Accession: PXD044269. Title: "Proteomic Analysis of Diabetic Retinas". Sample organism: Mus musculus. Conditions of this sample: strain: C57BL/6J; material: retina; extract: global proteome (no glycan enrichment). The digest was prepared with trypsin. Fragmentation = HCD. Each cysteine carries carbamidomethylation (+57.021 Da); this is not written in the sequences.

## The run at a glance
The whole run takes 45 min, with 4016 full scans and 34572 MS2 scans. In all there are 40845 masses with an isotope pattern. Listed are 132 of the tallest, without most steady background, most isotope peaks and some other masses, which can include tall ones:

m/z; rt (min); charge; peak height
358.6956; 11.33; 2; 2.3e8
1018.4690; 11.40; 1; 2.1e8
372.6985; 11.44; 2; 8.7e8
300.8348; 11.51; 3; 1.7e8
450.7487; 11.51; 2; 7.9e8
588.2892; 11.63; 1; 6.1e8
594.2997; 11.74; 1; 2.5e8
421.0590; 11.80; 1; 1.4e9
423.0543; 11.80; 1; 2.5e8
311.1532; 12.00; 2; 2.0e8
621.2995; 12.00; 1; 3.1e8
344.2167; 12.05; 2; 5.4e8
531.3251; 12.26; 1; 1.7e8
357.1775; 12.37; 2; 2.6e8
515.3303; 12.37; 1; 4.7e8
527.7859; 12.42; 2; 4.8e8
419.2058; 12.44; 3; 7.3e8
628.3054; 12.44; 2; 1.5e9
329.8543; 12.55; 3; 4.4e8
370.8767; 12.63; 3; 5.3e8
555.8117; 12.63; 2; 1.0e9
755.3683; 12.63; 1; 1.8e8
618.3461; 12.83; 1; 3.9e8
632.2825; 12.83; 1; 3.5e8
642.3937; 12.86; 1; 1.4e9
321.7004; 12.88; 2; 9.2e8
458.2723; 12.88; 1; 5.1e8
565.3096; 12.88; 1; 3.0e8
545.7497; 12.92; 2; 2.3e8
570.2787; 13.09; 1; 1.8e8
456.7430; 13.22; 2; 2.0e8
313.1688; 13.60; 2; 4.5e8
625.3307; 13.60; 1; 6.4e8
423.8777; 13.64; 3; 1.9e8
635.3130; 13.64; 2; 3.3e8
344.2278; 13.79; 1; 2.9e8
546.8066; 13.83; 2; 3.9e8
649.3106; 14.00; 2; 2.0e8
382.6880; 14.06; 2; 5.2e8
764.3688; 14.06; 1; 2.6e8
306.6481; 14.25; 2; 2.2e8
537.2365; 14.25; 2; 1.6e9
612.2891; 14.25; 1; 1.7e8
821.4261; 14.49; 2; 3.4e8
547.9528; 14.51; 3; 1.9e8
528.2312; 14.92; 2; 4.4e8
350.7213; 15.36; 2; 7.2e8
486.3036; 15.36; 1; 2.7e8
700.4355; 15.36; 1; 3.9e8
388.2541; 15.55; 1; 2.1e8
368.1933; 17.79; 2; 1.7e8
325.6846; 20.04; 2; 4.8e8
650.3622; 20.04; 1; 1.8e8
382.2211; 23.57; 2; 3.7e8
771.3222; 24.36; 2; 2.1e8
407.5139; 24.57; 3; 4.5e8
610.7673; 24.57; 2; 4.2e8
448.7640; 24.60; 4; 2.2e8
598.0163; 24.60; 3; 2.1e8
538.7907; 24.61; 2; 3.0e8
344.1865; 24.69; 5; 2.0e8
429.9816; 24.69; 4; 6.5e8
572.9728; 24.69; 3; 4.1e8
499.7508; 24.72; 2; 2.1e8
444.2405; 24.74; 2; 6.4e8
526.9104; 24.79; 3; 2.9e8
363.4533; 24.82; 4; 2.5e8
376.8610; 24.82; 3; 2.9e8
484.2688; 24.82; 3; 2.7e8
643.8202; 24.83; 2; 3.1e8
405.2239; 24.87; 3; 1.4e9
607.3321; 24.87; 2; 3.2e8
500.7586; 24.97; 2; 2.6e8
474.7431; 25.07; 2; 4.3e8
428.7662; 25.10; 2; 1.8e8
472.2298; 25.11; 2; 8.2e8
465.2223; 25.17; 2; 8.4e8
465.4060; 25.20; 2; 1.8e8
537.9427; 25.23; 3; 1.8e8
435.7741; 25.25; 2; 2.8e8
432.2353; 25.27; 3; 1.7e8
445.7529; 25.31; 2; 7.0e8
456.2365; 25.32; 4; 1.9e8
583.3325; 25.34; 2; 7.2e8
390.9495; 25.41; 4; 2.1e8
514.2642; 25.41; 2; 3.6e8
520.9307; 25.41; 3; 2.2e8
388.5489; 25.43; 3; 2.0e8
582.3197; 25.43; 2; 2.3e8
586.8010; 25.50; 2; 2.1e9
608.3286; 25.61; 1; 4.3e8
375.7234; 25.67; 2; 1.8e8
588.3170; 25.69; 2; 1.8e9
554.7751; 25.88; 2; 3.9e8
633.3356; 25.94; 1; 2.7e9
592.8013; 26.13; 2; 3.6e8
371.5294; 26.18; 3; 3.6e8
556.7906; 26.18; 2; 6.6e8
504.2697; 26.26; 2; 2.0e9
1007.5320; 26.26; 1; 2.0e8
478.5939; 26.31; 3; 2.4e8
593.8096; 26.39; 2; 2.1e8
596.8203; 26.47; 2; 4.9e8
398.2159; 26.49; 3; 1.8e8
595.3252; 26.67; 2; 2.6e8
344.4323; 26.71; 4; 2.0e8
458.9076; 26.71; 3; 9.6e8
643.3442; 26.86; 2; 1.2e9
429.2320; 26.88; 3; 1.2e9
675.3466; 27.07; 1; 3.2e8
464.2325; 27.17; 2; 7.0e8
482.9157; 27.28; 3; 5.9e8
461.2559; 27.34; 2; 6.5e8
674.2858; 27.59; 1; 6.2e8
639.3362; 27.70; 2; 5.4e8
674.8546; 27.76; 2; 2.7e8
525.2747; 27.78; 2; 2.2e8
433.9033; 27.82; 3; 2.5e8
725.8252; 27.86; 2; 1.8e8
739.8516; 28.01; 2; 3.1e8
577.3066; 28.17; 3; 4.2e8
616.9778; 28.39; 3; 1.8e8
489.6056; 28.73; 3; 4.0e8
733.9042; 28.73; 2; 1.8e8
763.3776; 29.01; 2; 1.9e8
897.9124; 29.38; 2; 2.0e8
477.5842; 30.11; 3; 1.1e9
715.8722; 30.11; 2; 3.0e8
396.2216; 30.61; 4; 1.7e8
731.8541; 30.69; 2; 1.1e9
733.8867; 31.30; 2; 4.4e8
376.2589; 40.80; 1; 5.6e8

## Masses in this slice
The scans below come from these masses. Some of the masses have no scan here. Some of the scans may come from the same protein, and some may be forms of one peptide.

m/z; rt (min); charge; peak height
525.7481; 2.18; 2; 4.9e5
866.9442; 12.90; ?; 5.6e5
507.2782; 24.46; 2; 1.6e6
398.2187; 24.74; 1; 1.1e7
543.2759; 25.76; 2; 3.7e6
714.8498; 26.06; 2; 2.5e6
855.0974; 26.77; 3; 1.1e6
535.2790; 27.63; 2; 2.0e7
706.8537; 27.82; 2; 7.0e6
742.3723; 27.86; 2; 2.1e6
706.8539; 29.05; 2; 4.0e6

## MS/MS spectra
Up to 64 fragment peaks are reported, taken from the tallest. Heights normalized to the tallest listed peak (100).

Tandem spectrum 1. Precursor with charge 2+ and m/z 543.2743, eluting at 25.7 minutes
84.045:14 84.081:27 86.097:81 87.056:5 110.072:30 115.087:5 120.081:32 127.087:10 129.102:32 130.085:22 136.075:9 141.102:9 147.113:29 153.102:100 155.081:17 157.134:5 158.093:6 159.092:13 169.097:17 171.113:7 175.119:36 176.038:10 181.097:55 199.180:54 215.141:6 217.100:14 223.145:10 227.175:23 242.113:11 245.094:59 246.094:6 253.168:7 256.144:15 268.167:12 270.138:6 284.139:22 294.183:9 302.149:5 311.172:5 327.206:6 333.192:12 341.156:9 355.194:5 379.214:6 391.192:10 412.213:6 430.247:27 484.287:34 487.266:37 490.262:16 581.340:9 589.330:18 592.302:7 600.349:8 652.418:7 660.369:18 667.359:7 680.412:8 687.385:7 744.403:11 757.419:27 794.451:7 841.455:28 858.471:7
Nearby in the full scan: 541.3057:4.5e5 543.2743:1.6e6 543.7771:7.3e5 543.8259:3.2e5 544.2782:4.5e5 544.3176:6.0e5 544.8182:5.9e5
Hits:
* PM(ox)PGSLGPWK, 99%
Assigned peaks:
84.045 14 ?
84.081 27 imm K-NH3
86.097 81 imm L/I
87.056 5 ?
110.072 30 ?
115.087 5 ?
120.081 32 ?
127.087 10 ?
129.102 32 y1-H2O
130.085 22 y1-NH3
136.075 9 ?
141.102 9 ?
147.113 29 y1
153.102 100 ?
155.081 17 ?
157.134 5 ?
158.093 6 ?
159.092 13 imm W
169.097 17 ?
171.113 7 ?
175.119 36 ?
176.038 10 ?
181.097 55 b2-CH4SO
199.180 54 ?
215.141 6 ?
217.100 14 a2
223.145 10 ?
227.175 23 ?
242.113 11 int PGS
245.094 59 b2
246.094 6 ?
253.168 7 ?
256.144 15 ?
268.167 12 int LGP
270.138 6 ?
284.139 22 ?
294.183 9 ?
302.149 5 ?
311.172 5 ?
327.206 6 ?
333.192 12 y2
341.156 9 ?
355.194 5 int PGSL
379.214 6 ?
391.192 10 ?
412.213 6 ?
430.247 27 y3
484.287 34 ?
487.266 37 y4
490.262 16 ?
581.340 9 ?
589.330 18 ?
592.302 7 ?
600.349 8 y5
652.418 7 ?
660.369 18 ?
667.359 7 ?
680.412 8 ?
687.385 7 y6
744.403 11 y7
757.419 27 ?
794.451 7 ?
841.455 28 y8
858.471 7 ?

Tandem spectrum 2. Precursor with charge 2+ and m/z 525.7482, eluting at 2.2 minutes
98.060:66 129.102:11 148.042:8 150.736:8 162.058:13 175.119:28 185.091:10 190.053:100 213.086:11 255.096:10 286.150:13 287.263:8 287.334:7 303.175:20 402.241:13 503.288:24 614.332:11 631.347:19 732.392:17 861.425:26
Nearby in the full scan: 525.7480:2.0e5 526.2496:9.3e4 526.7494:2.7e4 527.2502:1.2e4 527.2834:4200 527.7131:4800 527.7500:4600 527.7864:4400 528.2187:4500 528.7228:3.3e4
Hits:
* (ac)-M(ox)ETQTVQR, 99%
Assigned peaks:
98.060 66 ?
129.102 11 ?
148.042 8 ?
150.736 8 ?
162.058 13 a1
175.119 28 y1
185.091 10 ?
190.053 100 b1
213.086 11 ?
255.096 10 b2-CH4SO
286.150 13 y2-NH3
287.263 8 ?
287.334 7 ?
303.175 20 y2
402.241 13 y3
503.288 24 y4
614.332 11 y5-NH3
631.347 19 y5
732.392 17 y6
861.425 26 y7

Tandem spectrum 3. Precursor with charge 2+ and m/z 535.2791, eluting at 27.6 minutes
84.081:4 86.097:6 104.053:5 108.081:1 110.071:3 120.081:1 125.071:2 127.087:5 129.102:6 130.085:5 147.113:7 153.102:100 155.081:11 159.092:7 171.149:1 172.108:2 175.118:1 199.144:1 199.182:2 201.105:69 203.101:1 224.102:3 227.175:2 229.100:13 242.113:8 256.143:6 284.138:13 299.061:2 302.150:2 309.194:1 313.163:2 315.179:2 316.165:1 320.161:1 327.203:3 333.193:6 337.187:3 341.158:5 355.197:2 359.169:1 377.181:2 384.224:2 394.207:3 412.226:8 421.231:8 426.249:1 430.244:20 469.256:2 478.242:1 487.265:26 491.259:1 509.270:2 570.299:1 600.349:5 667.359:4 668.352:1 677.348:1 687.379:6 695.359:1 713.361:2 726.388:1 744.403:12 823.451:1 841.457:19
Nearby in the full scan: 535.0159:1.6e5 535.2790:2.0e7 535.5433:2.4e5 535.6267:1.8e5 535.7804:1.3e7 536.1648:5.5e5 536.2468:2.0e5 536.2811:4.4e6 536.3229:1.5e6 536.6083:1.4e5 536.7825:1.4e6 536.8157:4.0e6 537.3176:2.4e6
Relative to scan 1, this peptide measures about 15.99 Da lighter. Recurring here: scan 1's y1, y2, y3, y4, y5, y6, y7 and y8. Moved by the same mass: scan 1's b2 to 229.100.
Hits:
* PMPGSLGPWK, 99%
Assigned peaks:
84.081 4 imm K-NH3
86.097 6 imm L/I
104.053 5 imm M
108.081 1 ?
110.071 3 ?
120.081 1 ?
125.071 2 ?
127.087 5 int PG-CO
129.102 6 y1-H2O
130.085 5 y1-NH3
147.113 7 y1
153.102 100 ?
155.081 11 int PG
159.092 7 imm W
171.149 1 ?
172.108 2 ?
175.118 1 ?
199.144 1 ?
199.182 2 ?
201.105 69 a2
203.101 1 ?
224.102 3 int PGS-H2O
227.175 2 ?
229.100 13 b2
242.113 8 int PGS
256.143 6 int PW-CO
284.138 13 int PW
299.061 2 ?
302.150 2 ?
309.194 1 ?
313.163 2 ?
315.179 2 y2-H2O
316.165 1 y2-NH3
320.161 1 ?
327.203 3 ?
333.193 6 y2
337.187 3 ?
341.158 5 int GPW
355.197 2 int PGSL
359.169 1 ?
377.181 2 ?
384.224 2 ?
394.207 3 ?
412.226 8 y8-H2O^2+
421.231 8 y8^2+
426.249 1 ?
430.244 20 y3
469.256 2 y4-H2O
478.242 1 y9-NH3^2+
487.265 26 y4
491.259 1 ?
509.270 2 int PGSLGP
570.299 1 ?
600.349 5 y5
667.359 4 ?
668.352 1 ?
677.348 1 ?
687.379 6 y6
695.359 1 ?
713.361 2 ?
726.388 1 y7-H2O
744.403 12 y7
823.451 1 y8-H2O
841.457 19 y8

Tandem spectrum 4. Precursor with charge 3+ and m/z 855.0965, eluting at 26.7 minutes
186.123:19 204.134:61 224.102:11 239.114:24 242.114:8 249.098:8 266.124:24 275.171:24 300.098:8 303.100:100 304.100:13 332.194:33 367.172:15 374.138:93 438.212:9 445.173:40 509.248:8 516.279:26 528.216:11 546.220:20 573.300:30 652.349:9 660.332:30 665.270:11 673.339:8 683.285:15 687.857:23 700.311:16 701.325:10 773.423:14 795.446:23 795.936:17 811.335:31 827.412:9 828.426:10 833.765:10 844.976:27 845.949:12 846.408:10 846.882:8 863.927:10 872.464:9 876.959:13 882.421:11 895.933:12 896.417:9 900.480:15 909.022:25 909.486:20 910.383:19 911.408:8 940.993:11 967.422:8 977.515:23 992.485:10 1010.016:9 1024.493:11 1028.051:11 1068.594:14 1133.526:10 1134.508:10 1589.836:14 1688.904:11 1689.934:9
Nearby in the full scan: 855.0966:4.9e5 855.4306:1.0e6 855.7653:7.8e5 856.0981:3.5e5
Hits:
* (ac)-MEAATHQVGM(ox)AGPRPVVLSGPSGAGK, 99%
Assigned peaks:
186.123 19 y2-H2O
204.134 61 y2
224.102 11 int SGP-H2O
239.114 24 int TH
242.114 8 int SGP
249.098 8 ?
266.124 24 int HQ
275.171 24 y3
300.098 8 ?
303.100 100 b2
304.100 13 ?
332.194 33 y4
367.172 15 int THQ
374.138 93 b3
438.212 9 int ATHQ
445.173 40 b4
509.248 8 ?
516.279 26 y6
528.216 11 b5-H2O
546.220 20 b5
573.300 30 y7
652.349 9 ?
660.332 30 y8
665.270 11 b6-H2O
673.339 8 ?
683.285 15 b6
687.857 23 ?
700.311 16 ?
701.325 10 ?
773.423 14 y9
795.446 23 ?
795.936 17 ?
811.335 31 b7
827.412 9 ?
828.426 10 ?
833.765 10 precursor-CH4SO^3+
844.976 27 y19-CH4SO^2+
845.949 12 ?
846.408 10 b16^2+
846.882 8 ?
863.927 10 ?
872.464 9 ?
876.959 13 y19^2+
882.421 11 ?
895.933 12 b17^2+
896.417 9 ?
900.480 15 ?
909.022 25 ?
909.486 20 ?
910.383 19 ?
911.408 8 ?
940.993 11 y20^2+
967.422 8 b9
977.515 23 ?
992.485 10 ?
1010.016 9 ?
1024.493 11 b20^2+
1028.051 11 ?
1068.594 14 y12
1133.526 10 ?
1134.508 10 ?
1589.836 14 ?
1688.904 11 ?
1689.934 9 ?

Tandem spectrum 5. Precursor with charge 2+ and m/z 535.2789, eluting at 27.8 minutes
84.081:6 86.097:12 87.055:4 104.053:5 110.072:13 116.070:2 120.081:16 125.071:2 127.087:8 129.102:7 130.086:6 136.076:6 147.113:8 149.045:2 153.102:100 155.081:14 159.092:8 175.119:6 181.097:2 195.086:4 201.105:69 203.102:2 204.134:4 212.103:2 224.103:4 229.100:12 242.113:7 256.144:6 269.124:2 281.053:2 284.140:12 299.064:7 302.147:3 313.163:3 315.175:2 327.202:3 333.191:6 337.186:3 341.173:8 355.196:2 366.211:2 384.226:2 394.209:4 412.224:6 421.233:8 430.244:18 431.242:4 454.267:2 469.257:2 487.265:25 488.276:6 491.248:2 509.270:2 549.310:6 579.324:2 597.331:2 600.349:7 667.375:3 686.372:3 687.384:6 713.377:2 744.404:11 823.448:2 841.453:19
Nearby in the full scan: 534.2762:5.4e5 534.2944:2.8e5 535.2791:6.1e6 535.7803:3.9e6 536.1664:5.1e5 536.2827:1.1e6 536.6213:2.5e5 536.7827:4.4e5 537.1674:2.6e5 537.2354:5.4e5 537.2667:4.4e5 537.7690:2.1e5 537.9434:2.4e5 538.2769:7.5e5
Same precursor as scan 3 and at about the same time. Shared peaks include that scan's y2, y3, y4, y5, y6, y7, y8 and y8^2+.
Hits:
* PMPGSLGPWK, 99%
Assigned peaks:
84.081 6 imm K-NH3
86.097 12 imm L/I
87.055 4 ?
104.053 5 imm M
110.072 13 ?
116.070 2 ?
120.081 16 ?
125.071 2 ?
127.087 8 int PG-CO
129.102 7 y1-H2O
130.086 6 y1-NH3
136.076 6 ?
147.113 8 y1
149.045 2 ?
153.102 100 ?
155.081 14 int PG
159.092 8 imm W
175.119 6 ?
181.097 2 ?
195.086 4 ?
201.105 69 a2
203.102 2 ?
204.134 4 ?
212.103 2 ?
224.103 4 int PGS-H2O
229.100 12 b2
242.113 7 int PGS
256.144 6 int PW-CO
269.124 2 ?
281.053 2 ?
284.140 12 int PW
299.064 7 ?
302.147 3 ?
313.163 3 ?
315.175 2 ?
327.202 3 ?
333.191 6 y2
337.186 3 ?
341.173 8 ?
355.196 2 int PGSL
366.211 2 ?
384.226 2 ?
394.209 4 ?
412.224 6 y8-H2O^2+
421.233 8 y8^2+
430.244 18 y3
431.242 4 ?
454.267 2 ?
469.257 2 y4-H2O
487.265 25 y4
488.276 6 ?
491.248 2 ?
509.270 2 int PGSLGP
549.310 6 ?
579.324 2 ?
597.331 2 ?
600.349 7 y5
667.375 3 ?
686.372 3 ?
687.384 6 y6
713.377 2 ?
744.404 11 y7
823.448 2 y8-H2O
841.453 19 y8

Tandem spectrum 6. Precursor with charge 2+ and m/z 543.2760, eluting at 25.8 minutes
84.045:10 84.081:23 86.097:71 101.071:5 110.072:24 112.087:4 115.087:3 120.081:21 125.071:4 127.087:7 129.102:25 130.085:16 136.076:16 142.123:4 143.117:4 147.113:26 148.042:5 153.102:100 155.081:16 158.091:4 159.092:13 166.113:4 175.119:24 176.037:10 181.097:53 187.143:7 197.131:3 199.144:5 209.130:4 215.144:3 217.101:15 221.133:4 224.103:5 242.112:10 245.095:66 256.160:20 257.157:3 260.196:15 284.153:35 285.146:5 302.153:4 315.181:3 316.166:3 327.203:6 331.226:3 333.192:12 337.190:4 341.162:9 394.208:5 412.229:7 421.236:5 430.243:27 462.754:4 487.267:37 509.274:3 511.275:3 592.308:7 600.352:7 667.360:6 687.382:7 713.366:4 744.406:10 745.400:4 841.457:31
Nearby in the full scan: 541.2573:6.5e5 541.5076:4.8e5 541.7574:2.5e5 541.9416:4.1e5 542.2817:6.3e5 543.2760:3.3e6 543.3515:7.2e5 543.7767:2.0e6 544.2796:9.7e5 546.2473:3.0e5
The same precursor as scan 1 and at about the same time. The peaks in common include scan 1's y1, y2, y3, y4, y5, y6, y7 and y8.
Hits:
* PM(ox)PGSLGPWK, 98%
Assigned peaks:
84.045 10 ?
84.081 23 imm K-NH3
86.097 71 imm L/I
101.071 5 ?
110.072 24 ?
112.087 4 ?
115.087 3 ?
120.081 21 ?
125.071 4 ?
127.087 7 ?
129.102 25 y1-H2O
130.085 16 y1-NH3
136.076 16 ?
142.123 4 ?
143.117 4 ?
147.113 26 y1
148.042 5 ?
153.102 100 ?
155.081 16 ?
158.091 4 ?
159.092 13 imm W
166.113 4 ?
175.119 24 ?
176.037 10 ?
181.097 53 b2-CH4SO
187.143 7 ?
197.131 3 ?
199.144 5 ?
209.130 4 ?
215.144 3 ?
217.101 15 a2
221.133 4 ?
224.103 5 int PGS-H2O
242.112 10 int PGS
245.095 66 b2
256.160 20 ?
257.157 3 ?
260.196 15 ?
284.153 35 ?
285.146 5 ?
302.153 4 ?
315.181 3 y2-H2O
316.166 3 y2-NH3
327.203 6 ?
331.226 3 ?
333.192 12 y2
337.190 4 ?
341.162 9 int GPW
394.208 5 ?
412.229 7 y8-H2O^2+
421.236 5 y8^2+
430.243 27 y3
462.754 4 ?
487.267 37 y4
509.274 3 int PGSLGP
511.275 3 precursor-CH4SO^2+
592.308 7 b7-CH4SO
600.352 7 y5
667.360 6 ?
687.382 7 y6
713.366 4 ?
744.406 10 y7
745.400 4 ?
841.457 31 y8

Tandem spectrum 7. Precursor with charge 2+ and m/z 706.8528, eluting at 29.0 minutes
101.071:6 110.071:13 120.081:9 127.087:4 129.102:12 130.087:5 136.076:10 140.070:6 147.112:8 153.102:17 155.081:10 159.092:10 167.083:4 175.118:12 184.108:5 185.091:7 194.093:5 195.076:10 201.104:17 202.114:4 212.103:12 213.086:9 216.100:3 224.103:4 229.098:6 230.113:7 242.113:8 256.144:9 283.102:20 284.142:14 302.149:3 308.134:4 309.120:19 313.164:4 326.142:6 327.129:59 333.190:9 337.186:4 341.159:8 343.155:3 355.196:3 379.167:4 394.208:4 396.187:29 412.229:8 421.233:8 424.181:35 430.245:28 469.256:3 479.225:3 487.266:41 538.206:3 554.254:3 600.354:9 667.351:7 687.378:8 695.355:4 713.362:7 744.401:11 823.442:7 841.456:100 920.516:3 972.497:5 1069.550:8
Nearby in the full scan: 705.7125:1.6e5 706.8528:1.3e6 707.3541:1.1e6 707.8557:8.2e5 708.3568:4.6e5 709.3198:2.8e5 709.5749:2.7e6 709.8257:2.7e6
Against scan 3, the neutral mass is about 343.15 Da heavier. Recurring here: scan 3's y2, y3, y4, y5, y6, y7, y8 and y8^2+.
Hits:
* QTNPMPGSLGPWK, 99%
Assigned peaks:
101.071 6 a1
110.071 13 ?
120.081 9 ?
127.087 4 int PG-CO
129.102 12 y1-H2O
130.087 5 y1-NH3
136.076 10 ?
140.070 6 ?
147.112 8 y1
153.102 17 ?
155.081 10 int PG
159.092 10 imm W
167.083 4 ?
175.118 12 ?
184.108 5 ?
185.091 7 ?
194.093 5 ?
195.076 10 ?
201.104 17 int PM-CO
202.114 4 ?
212.103 12 b2-H2O
213.086 9 b2-NH3
216.100 3 ?
224.103 4 int PGS-H2O
229.098 6 int PM
230.113 7 b2
242.113 8 int PGS
256.144 9 ?
283.102 20 ?
284.142 14 ?
302.149 3 ?
308.134 4 ?
309.120 19 ?
313.164 4 ?
326.142 6 b3-H2O
327.129 59 b3-NH3
333.190 9 y2
337.186 4 ?
341.159 8 int GPW
343.155 3 ?
355.196 3 int PGSL
379.167 4 ?
394.208 4 ?
396.187 29 ?
412.229 8 y8-H2O^2+
421.233 8 y8^2+
424.181 35 b4-NH3
430.245 28 y3
469.256 3 y4-H2O
479.225 3 ?
487.266 41 y4
538.206 3 ?
554.254 3 ?
600.354 9 y5
667.351 7 ?
687.378 8 y6
695.355 4 ?
713.362 7 ?
744.401 11 y7
823.442 7 y8-H2O
841.456 100 y8
920.516 3 ?
972.497 5 y9
1069.550 8 y10

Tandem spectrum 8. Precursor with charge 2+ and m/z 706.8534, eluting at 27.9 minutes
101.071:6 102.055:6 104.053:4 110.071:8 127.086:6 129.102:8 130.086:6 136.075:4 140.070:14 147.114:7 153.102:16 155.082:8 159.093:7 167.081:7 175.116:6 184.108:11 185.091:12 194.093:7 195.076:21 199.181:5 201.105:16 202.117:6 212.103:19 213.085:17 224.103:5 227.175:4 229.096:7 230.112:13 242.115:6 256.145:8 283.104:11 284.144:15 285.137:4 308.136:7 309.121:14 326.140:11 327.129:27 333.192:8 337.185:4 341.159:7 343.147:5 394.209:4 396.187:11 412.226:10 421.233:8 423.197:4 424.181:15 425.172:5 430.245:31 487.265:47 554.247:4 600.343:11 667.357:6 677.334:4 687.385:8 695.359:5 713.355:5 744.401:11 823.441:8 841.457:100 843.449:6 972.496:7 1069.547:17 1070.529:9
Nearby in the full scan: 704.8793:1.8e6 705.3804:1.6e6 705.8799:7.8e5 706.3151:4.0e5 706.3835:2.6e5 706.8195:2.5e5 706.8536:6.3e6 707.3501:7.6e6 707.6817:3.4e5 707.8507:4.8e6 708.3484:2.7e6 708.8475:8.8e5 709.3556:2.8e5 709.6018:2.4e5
Same precursor as scan 7. Recurring here: scan 7's y4, y5, y6, y7, y8, y8^2+, y9 and y10.
Hits:
* QTNPMPGSLGPWK, 99%
Assigned peaks:
101.071 6 a1
102.055 6 ?
104.053 4 imm M
110.071 8 ?
127.086 6 int PG-CO
129.102 8 y1-H2O
130.086 6 y1-NH3
136.075 4 ?
140.070 14 ?
147.114 7 y1
153.102 16 ?
155.082 8 int PG
159.093 7 imm W
167.081 7 ?
175.116 6 ?
184.108 11 ?
185.091 12 ?
194.093 7 ?
195.076 21 ?
199.181 5 ?
201.105 16 ?
202.117 6 a2
212.103 19 b2-H2O
213.085 17 b2-NH3
224.103 5 int PGS-H2O
227.175 4 ?
229.096 7 ?
230.112 13 b2
242.115 6 int PGS
256.145 8 ?
283.104 11 ?
284.144 15 ?
285.137 4 ?
308.136 7 ?
309.121 14 ?
326.140 11 ?
327.129 27 b3-NH3
333.192 8 y2
337.185 4 ?
341.159 7 int GPW
343.147 5 ?
394.209 4 ?
396.187 11 ?
412.226 10 y8-H2O^2+
421.233 8 y8^2+
423.197 4 b4-H2O
424.181 15 b4-NH3
425.172 5 ?
430.245 31 y3
487.265 47 y4
554.247 4 ?
600.343 11 y5
667.357 6 ?
677.334 4 ?
687.385 8 y6
695.359 5 ?
713.355 5 ?
744.401 11 y7
823.441 8 y8-H2O
841.457 100 y8
843.449 6 ?
972.496 7 y9
1069.547 17 y10
1070.529 9 ?

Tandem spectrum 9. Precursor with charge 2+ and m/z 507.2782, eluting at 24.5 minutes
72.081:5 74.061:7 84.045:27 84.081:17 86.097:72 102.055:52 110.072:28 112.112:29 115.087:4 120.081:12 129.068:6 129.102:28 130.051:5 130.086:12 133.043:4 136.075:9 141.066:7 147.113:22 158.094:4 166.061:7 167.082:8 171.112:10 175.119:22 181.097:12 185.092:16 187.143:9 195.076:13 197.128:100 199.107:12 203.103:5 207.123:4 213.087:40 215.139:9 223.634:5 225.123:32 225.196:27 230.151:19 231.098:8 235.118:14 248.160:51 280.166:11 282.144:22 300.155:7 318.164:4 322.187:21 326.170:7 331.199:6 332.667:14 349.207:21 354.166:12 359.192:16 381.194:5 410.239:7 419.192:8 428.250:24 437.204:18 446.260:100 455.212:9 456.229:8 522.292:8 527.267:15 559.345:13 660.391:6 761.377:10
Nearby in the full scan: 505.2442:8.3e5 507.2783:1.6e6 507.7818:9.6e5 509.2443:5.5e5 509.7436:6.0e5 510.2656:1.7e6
Hits:
* ELE(-h2o)TLPTTK, 50%
* E(-h2o)LETLPTTK, 35%
The fragments leave the site open.
Assigned peaks under the best match:
72.081 5 ?
74.061 7 imm T
84.045 27 imm E-H2O
84.081 17 imm K-NH3
86.097 72 imm L/I
102.055 52 a1
110.072 28 ?
112.112 29 ?
115.087 4 ?
120.081 12 ?
129.068 6 ?
129.102 28 y1-H2O
130.051 5 ?
130.086 12 y1-NH3
133.043 4 ?
136.075 9 ?
141.066 7 ?
147.113 22 y1
158.094 4 ?
166.061 7 ?
167.082 8 ?
171.112 10 int PT-CO
175.119 22 ?
181.097 12 int PT-H2O
185.092 16 int E(-h2o)T-CO
187.143 9 ?
195.076 13 int E(-h2o)T-H2O
197.128 100 ?
199.107 12 int PT
203.103 5 int TT
207.123 4 ?
213.087 40 int E(-h2o)T
215.139 9 a2
223.634 5 y4^2+
225.123 32 b2-H2O
225.196 27 ?
230.151 19 y2-H2O
231.098 8 ?
235.118 14 ?
248.160 51 y2
280.166 11 ?
282.144 22 int PTT-H2O
300.155 7 int PTT
318.164 4 ?
322.187 21 y6-NH3^2+
326.170 7 a3
331.199 6 y3-H2O
332.667 14 ?
349.207 21 y3
354.166 12 b3
359.192 16 ?
381.194 5 ?
410.239 7 ?
419.192 8 ?
428.250 24 y4-H2O
437.204 18 b4-H2O
446.260 100 y4
455.212 9 b4
456.229 8 ?
522.292 8 ?
527.267 15 ?
559.345 13 y5
660.391 6 y6
761.377 10 ?

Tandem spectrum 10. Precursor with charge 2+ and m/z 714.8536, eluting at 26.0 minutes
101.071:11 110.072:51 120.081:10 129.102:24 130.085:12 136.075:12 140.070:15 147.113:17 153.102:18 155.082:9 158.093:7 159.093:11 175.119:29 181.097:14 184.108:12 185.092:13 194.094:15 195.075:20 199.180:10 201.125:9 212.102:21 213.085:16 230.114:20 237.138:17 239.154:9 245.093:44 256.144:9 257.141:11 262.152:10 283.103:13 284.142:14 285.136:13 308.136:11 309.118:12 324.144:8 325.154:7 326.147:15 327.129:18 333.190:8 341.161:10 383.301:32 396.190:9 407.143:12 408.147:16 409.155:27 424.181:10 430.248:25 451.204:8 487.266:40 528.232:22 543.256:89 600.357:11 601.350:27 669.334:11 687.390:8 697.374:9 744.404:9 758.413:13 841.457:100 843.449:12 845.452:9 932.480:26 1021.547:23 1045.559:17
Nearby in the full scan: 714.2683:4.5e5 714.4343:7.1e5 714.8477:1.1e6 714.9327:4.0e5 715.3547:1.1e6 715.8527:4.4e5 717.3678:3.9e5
Compared with scan 8, the neutral mass is about 16.00 Da heavier. Recurring here: that scan's y1, y2, y3, y4, y5, y6, y7 and y8.
Hits:
* QTNPM(ox)PGSLGPWK, 99%
Assigned peaks:
101.071 11 a1
110.072 51 ?
120.081 10 ?
129.102 24 y1-H2O
130.085 12 y1-NH3
136.075 12 ?
140.070 15 ?
147.113 17 y1
153.102 18 ?
155.082 9 ?
158.093 7 ?
159.093 11 imm W
175.119 29 ?
181.097 14 ?
184.108 12 ?
185.092 13 ?
194.094 15 ?
195.075 20 ?
199.180 10 ?
201.125 9 ?
212.102 21 b2-H2O
213.085 16 b2-NH3
230.114 20 b2
237.138 17 ?
239.154 9 ?
245.093 44 ?
256.144 9 ?
257.141 11 ?
262.152 10 ?
283.103 13 ?
284.142 14 ?
285.136 13 ?
308.136 11 ?
309.118 12 ?
324.144 8 ?
325.154 7 ?
326.147 15 b3-H2O
327.129 18 b3-NH3
333.190 8 y2
341.161 10 int GPW
383.301 32 ?
396.190 9 ?
407.143 12 ?
408.147 16 ?
409.155 27 ?
424.181 10 b4-NH3
430.248 25 y3
451.204 8 ?
487.266 40 y4
528.232 22 ?
543.256 89 ?
600.357 11 y5
601.350 27 ?
669.334 11 ?
687.390 8 y6
697.374 9 ?
744.404 9 y7
758.413 13 ?
841.457 100 y8
843.449 12 ?
845.452 9 ?
932.480 26 ?
1021.547 23 y10-CH4SO
1045.559 17 ?

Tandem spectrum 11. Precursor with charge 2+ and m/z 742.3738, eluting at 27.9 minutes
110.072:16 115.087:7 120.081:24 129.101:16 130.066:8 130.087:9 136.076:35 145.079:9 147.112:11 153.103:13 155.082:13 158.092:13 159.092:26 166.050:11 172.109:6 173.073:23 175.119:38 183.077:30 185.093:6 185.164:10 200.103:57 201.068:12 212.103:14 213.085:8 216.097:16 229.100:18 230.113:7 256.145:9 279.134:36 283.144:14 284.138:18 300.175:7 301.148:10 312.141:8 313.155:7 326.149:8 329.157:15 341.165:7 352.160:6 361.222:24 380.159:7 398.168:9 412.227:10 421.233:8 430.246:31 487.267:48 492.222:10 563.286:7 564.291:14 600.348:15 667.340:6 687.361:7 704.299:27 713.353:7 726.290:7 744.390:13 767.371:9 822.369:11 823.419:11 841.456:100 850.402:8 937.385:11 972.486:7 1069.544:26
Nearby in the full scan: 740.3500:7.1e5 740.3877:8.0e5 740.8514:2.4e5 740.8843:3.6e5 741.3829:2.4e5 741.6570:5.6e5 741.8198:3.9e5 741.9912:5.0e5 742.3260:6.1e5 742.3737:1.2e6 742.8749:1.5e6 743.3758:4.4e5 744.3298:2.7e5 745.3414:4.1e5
Against scan 8, the neutral mass is about 71.04 Da heavier. Recurring here: that scan's y3, y4, y5, y7, y8, y8^2+, y9 and y10. Shifted by that mass: that scan's b2 to 301.148 (b3 here).
Hits:
* AQTNPMPGSLGPWK, 99%
Assigned peaks:
110.072 16 ?
115.087 7 ?
120.081 24 ?
129.101 16 y1-H2O
130.066 8 ?
130.087 9 y1-NH3
136.076 35 ?
145.079 9 ?
147.112 11 y1
153.103 13 ?
155.082 13 int PG
158.092 13 ?
159.092 26 imm W
166.050 11 ?
172.109 6 a2
173.073 23 ?
175.119 38 ?
183.077 30 b2-NH3
185.093 6 ?
185.164 10 ?
200.103 57 b2
201.068 12 ?
212.103 14 int NP
213.085 8 ?
216.097 16 int TN
229.100 18 int PM
230.113 7 int QT
256.145 9 int PW-CO
279.134 36 ?
283.144 14 b3-H2O
284.138 18 int PW
300.175 7 ?
301.148 10 b3
312.141 8 ?
313.155 7 ?
326.149 8 ?
329.157 15 ?
341.165 7 ?
352.160 6 ?
361.222 24 ?
380.159 7 ?
398.168 9 b4-NH3
412.227 10 y8-H2O^2+
421.233 8 y8^2+
430.246 31 y3
487.267 48 y4
492.222 10 ?
563.286 7 ?
564.291 14 ?
600.348 15 y5
667.340 6 ?
687.361 7 ?
704.299 27 ?
713.353 7 ?
726.290 7 ?
744.390 13 y7
767.371 9 ?
822.369 11 ?
823.419 11 ?
841.456 100 y8
850.402 8 ?
937.385 11 ?
972.486 7 y9
1069.544 26 y10

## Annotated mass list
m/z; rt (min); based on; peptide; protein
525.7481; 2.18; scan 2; (ac)-M(ox)ETQTVQR; Cryba1
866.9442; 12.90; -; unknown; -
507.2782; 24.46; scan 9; ELE(-h2o)TLPTTK (site uncertain); Cryba1
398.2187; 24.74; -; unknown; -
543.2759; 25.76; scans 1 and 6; PM(ox)PGSLGPWK; Cryba1
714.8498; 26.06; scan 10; QTNPM(ox)PGSLGPWK; Cryba1
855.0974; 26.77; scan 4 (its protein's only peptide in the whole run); (ac)-MEAATHQVGM(ox)AGPRPVVLSGPSGAGK; Guk1 (rests on one peptide)
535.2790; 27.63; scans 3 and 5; PMPGSLGPWK; Cryba1
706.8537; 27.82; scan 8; QTNPMPGSLGPWK; Cryba1
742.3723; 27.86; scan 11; AQTNPMPGSLGPWK; Cryba1
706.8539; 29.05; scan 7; QTNPMPGSLGPWK; Cryba1

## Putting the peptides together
- Scans 1, 2, 3, 5, 6, 7, 8, 9, 10 and 11: 5 peptides of Beta-A3/A1 crystallin protein (Cryba1, Q9QXC6). These scans cover residues 1-17 and 19-32 of its 215 residues.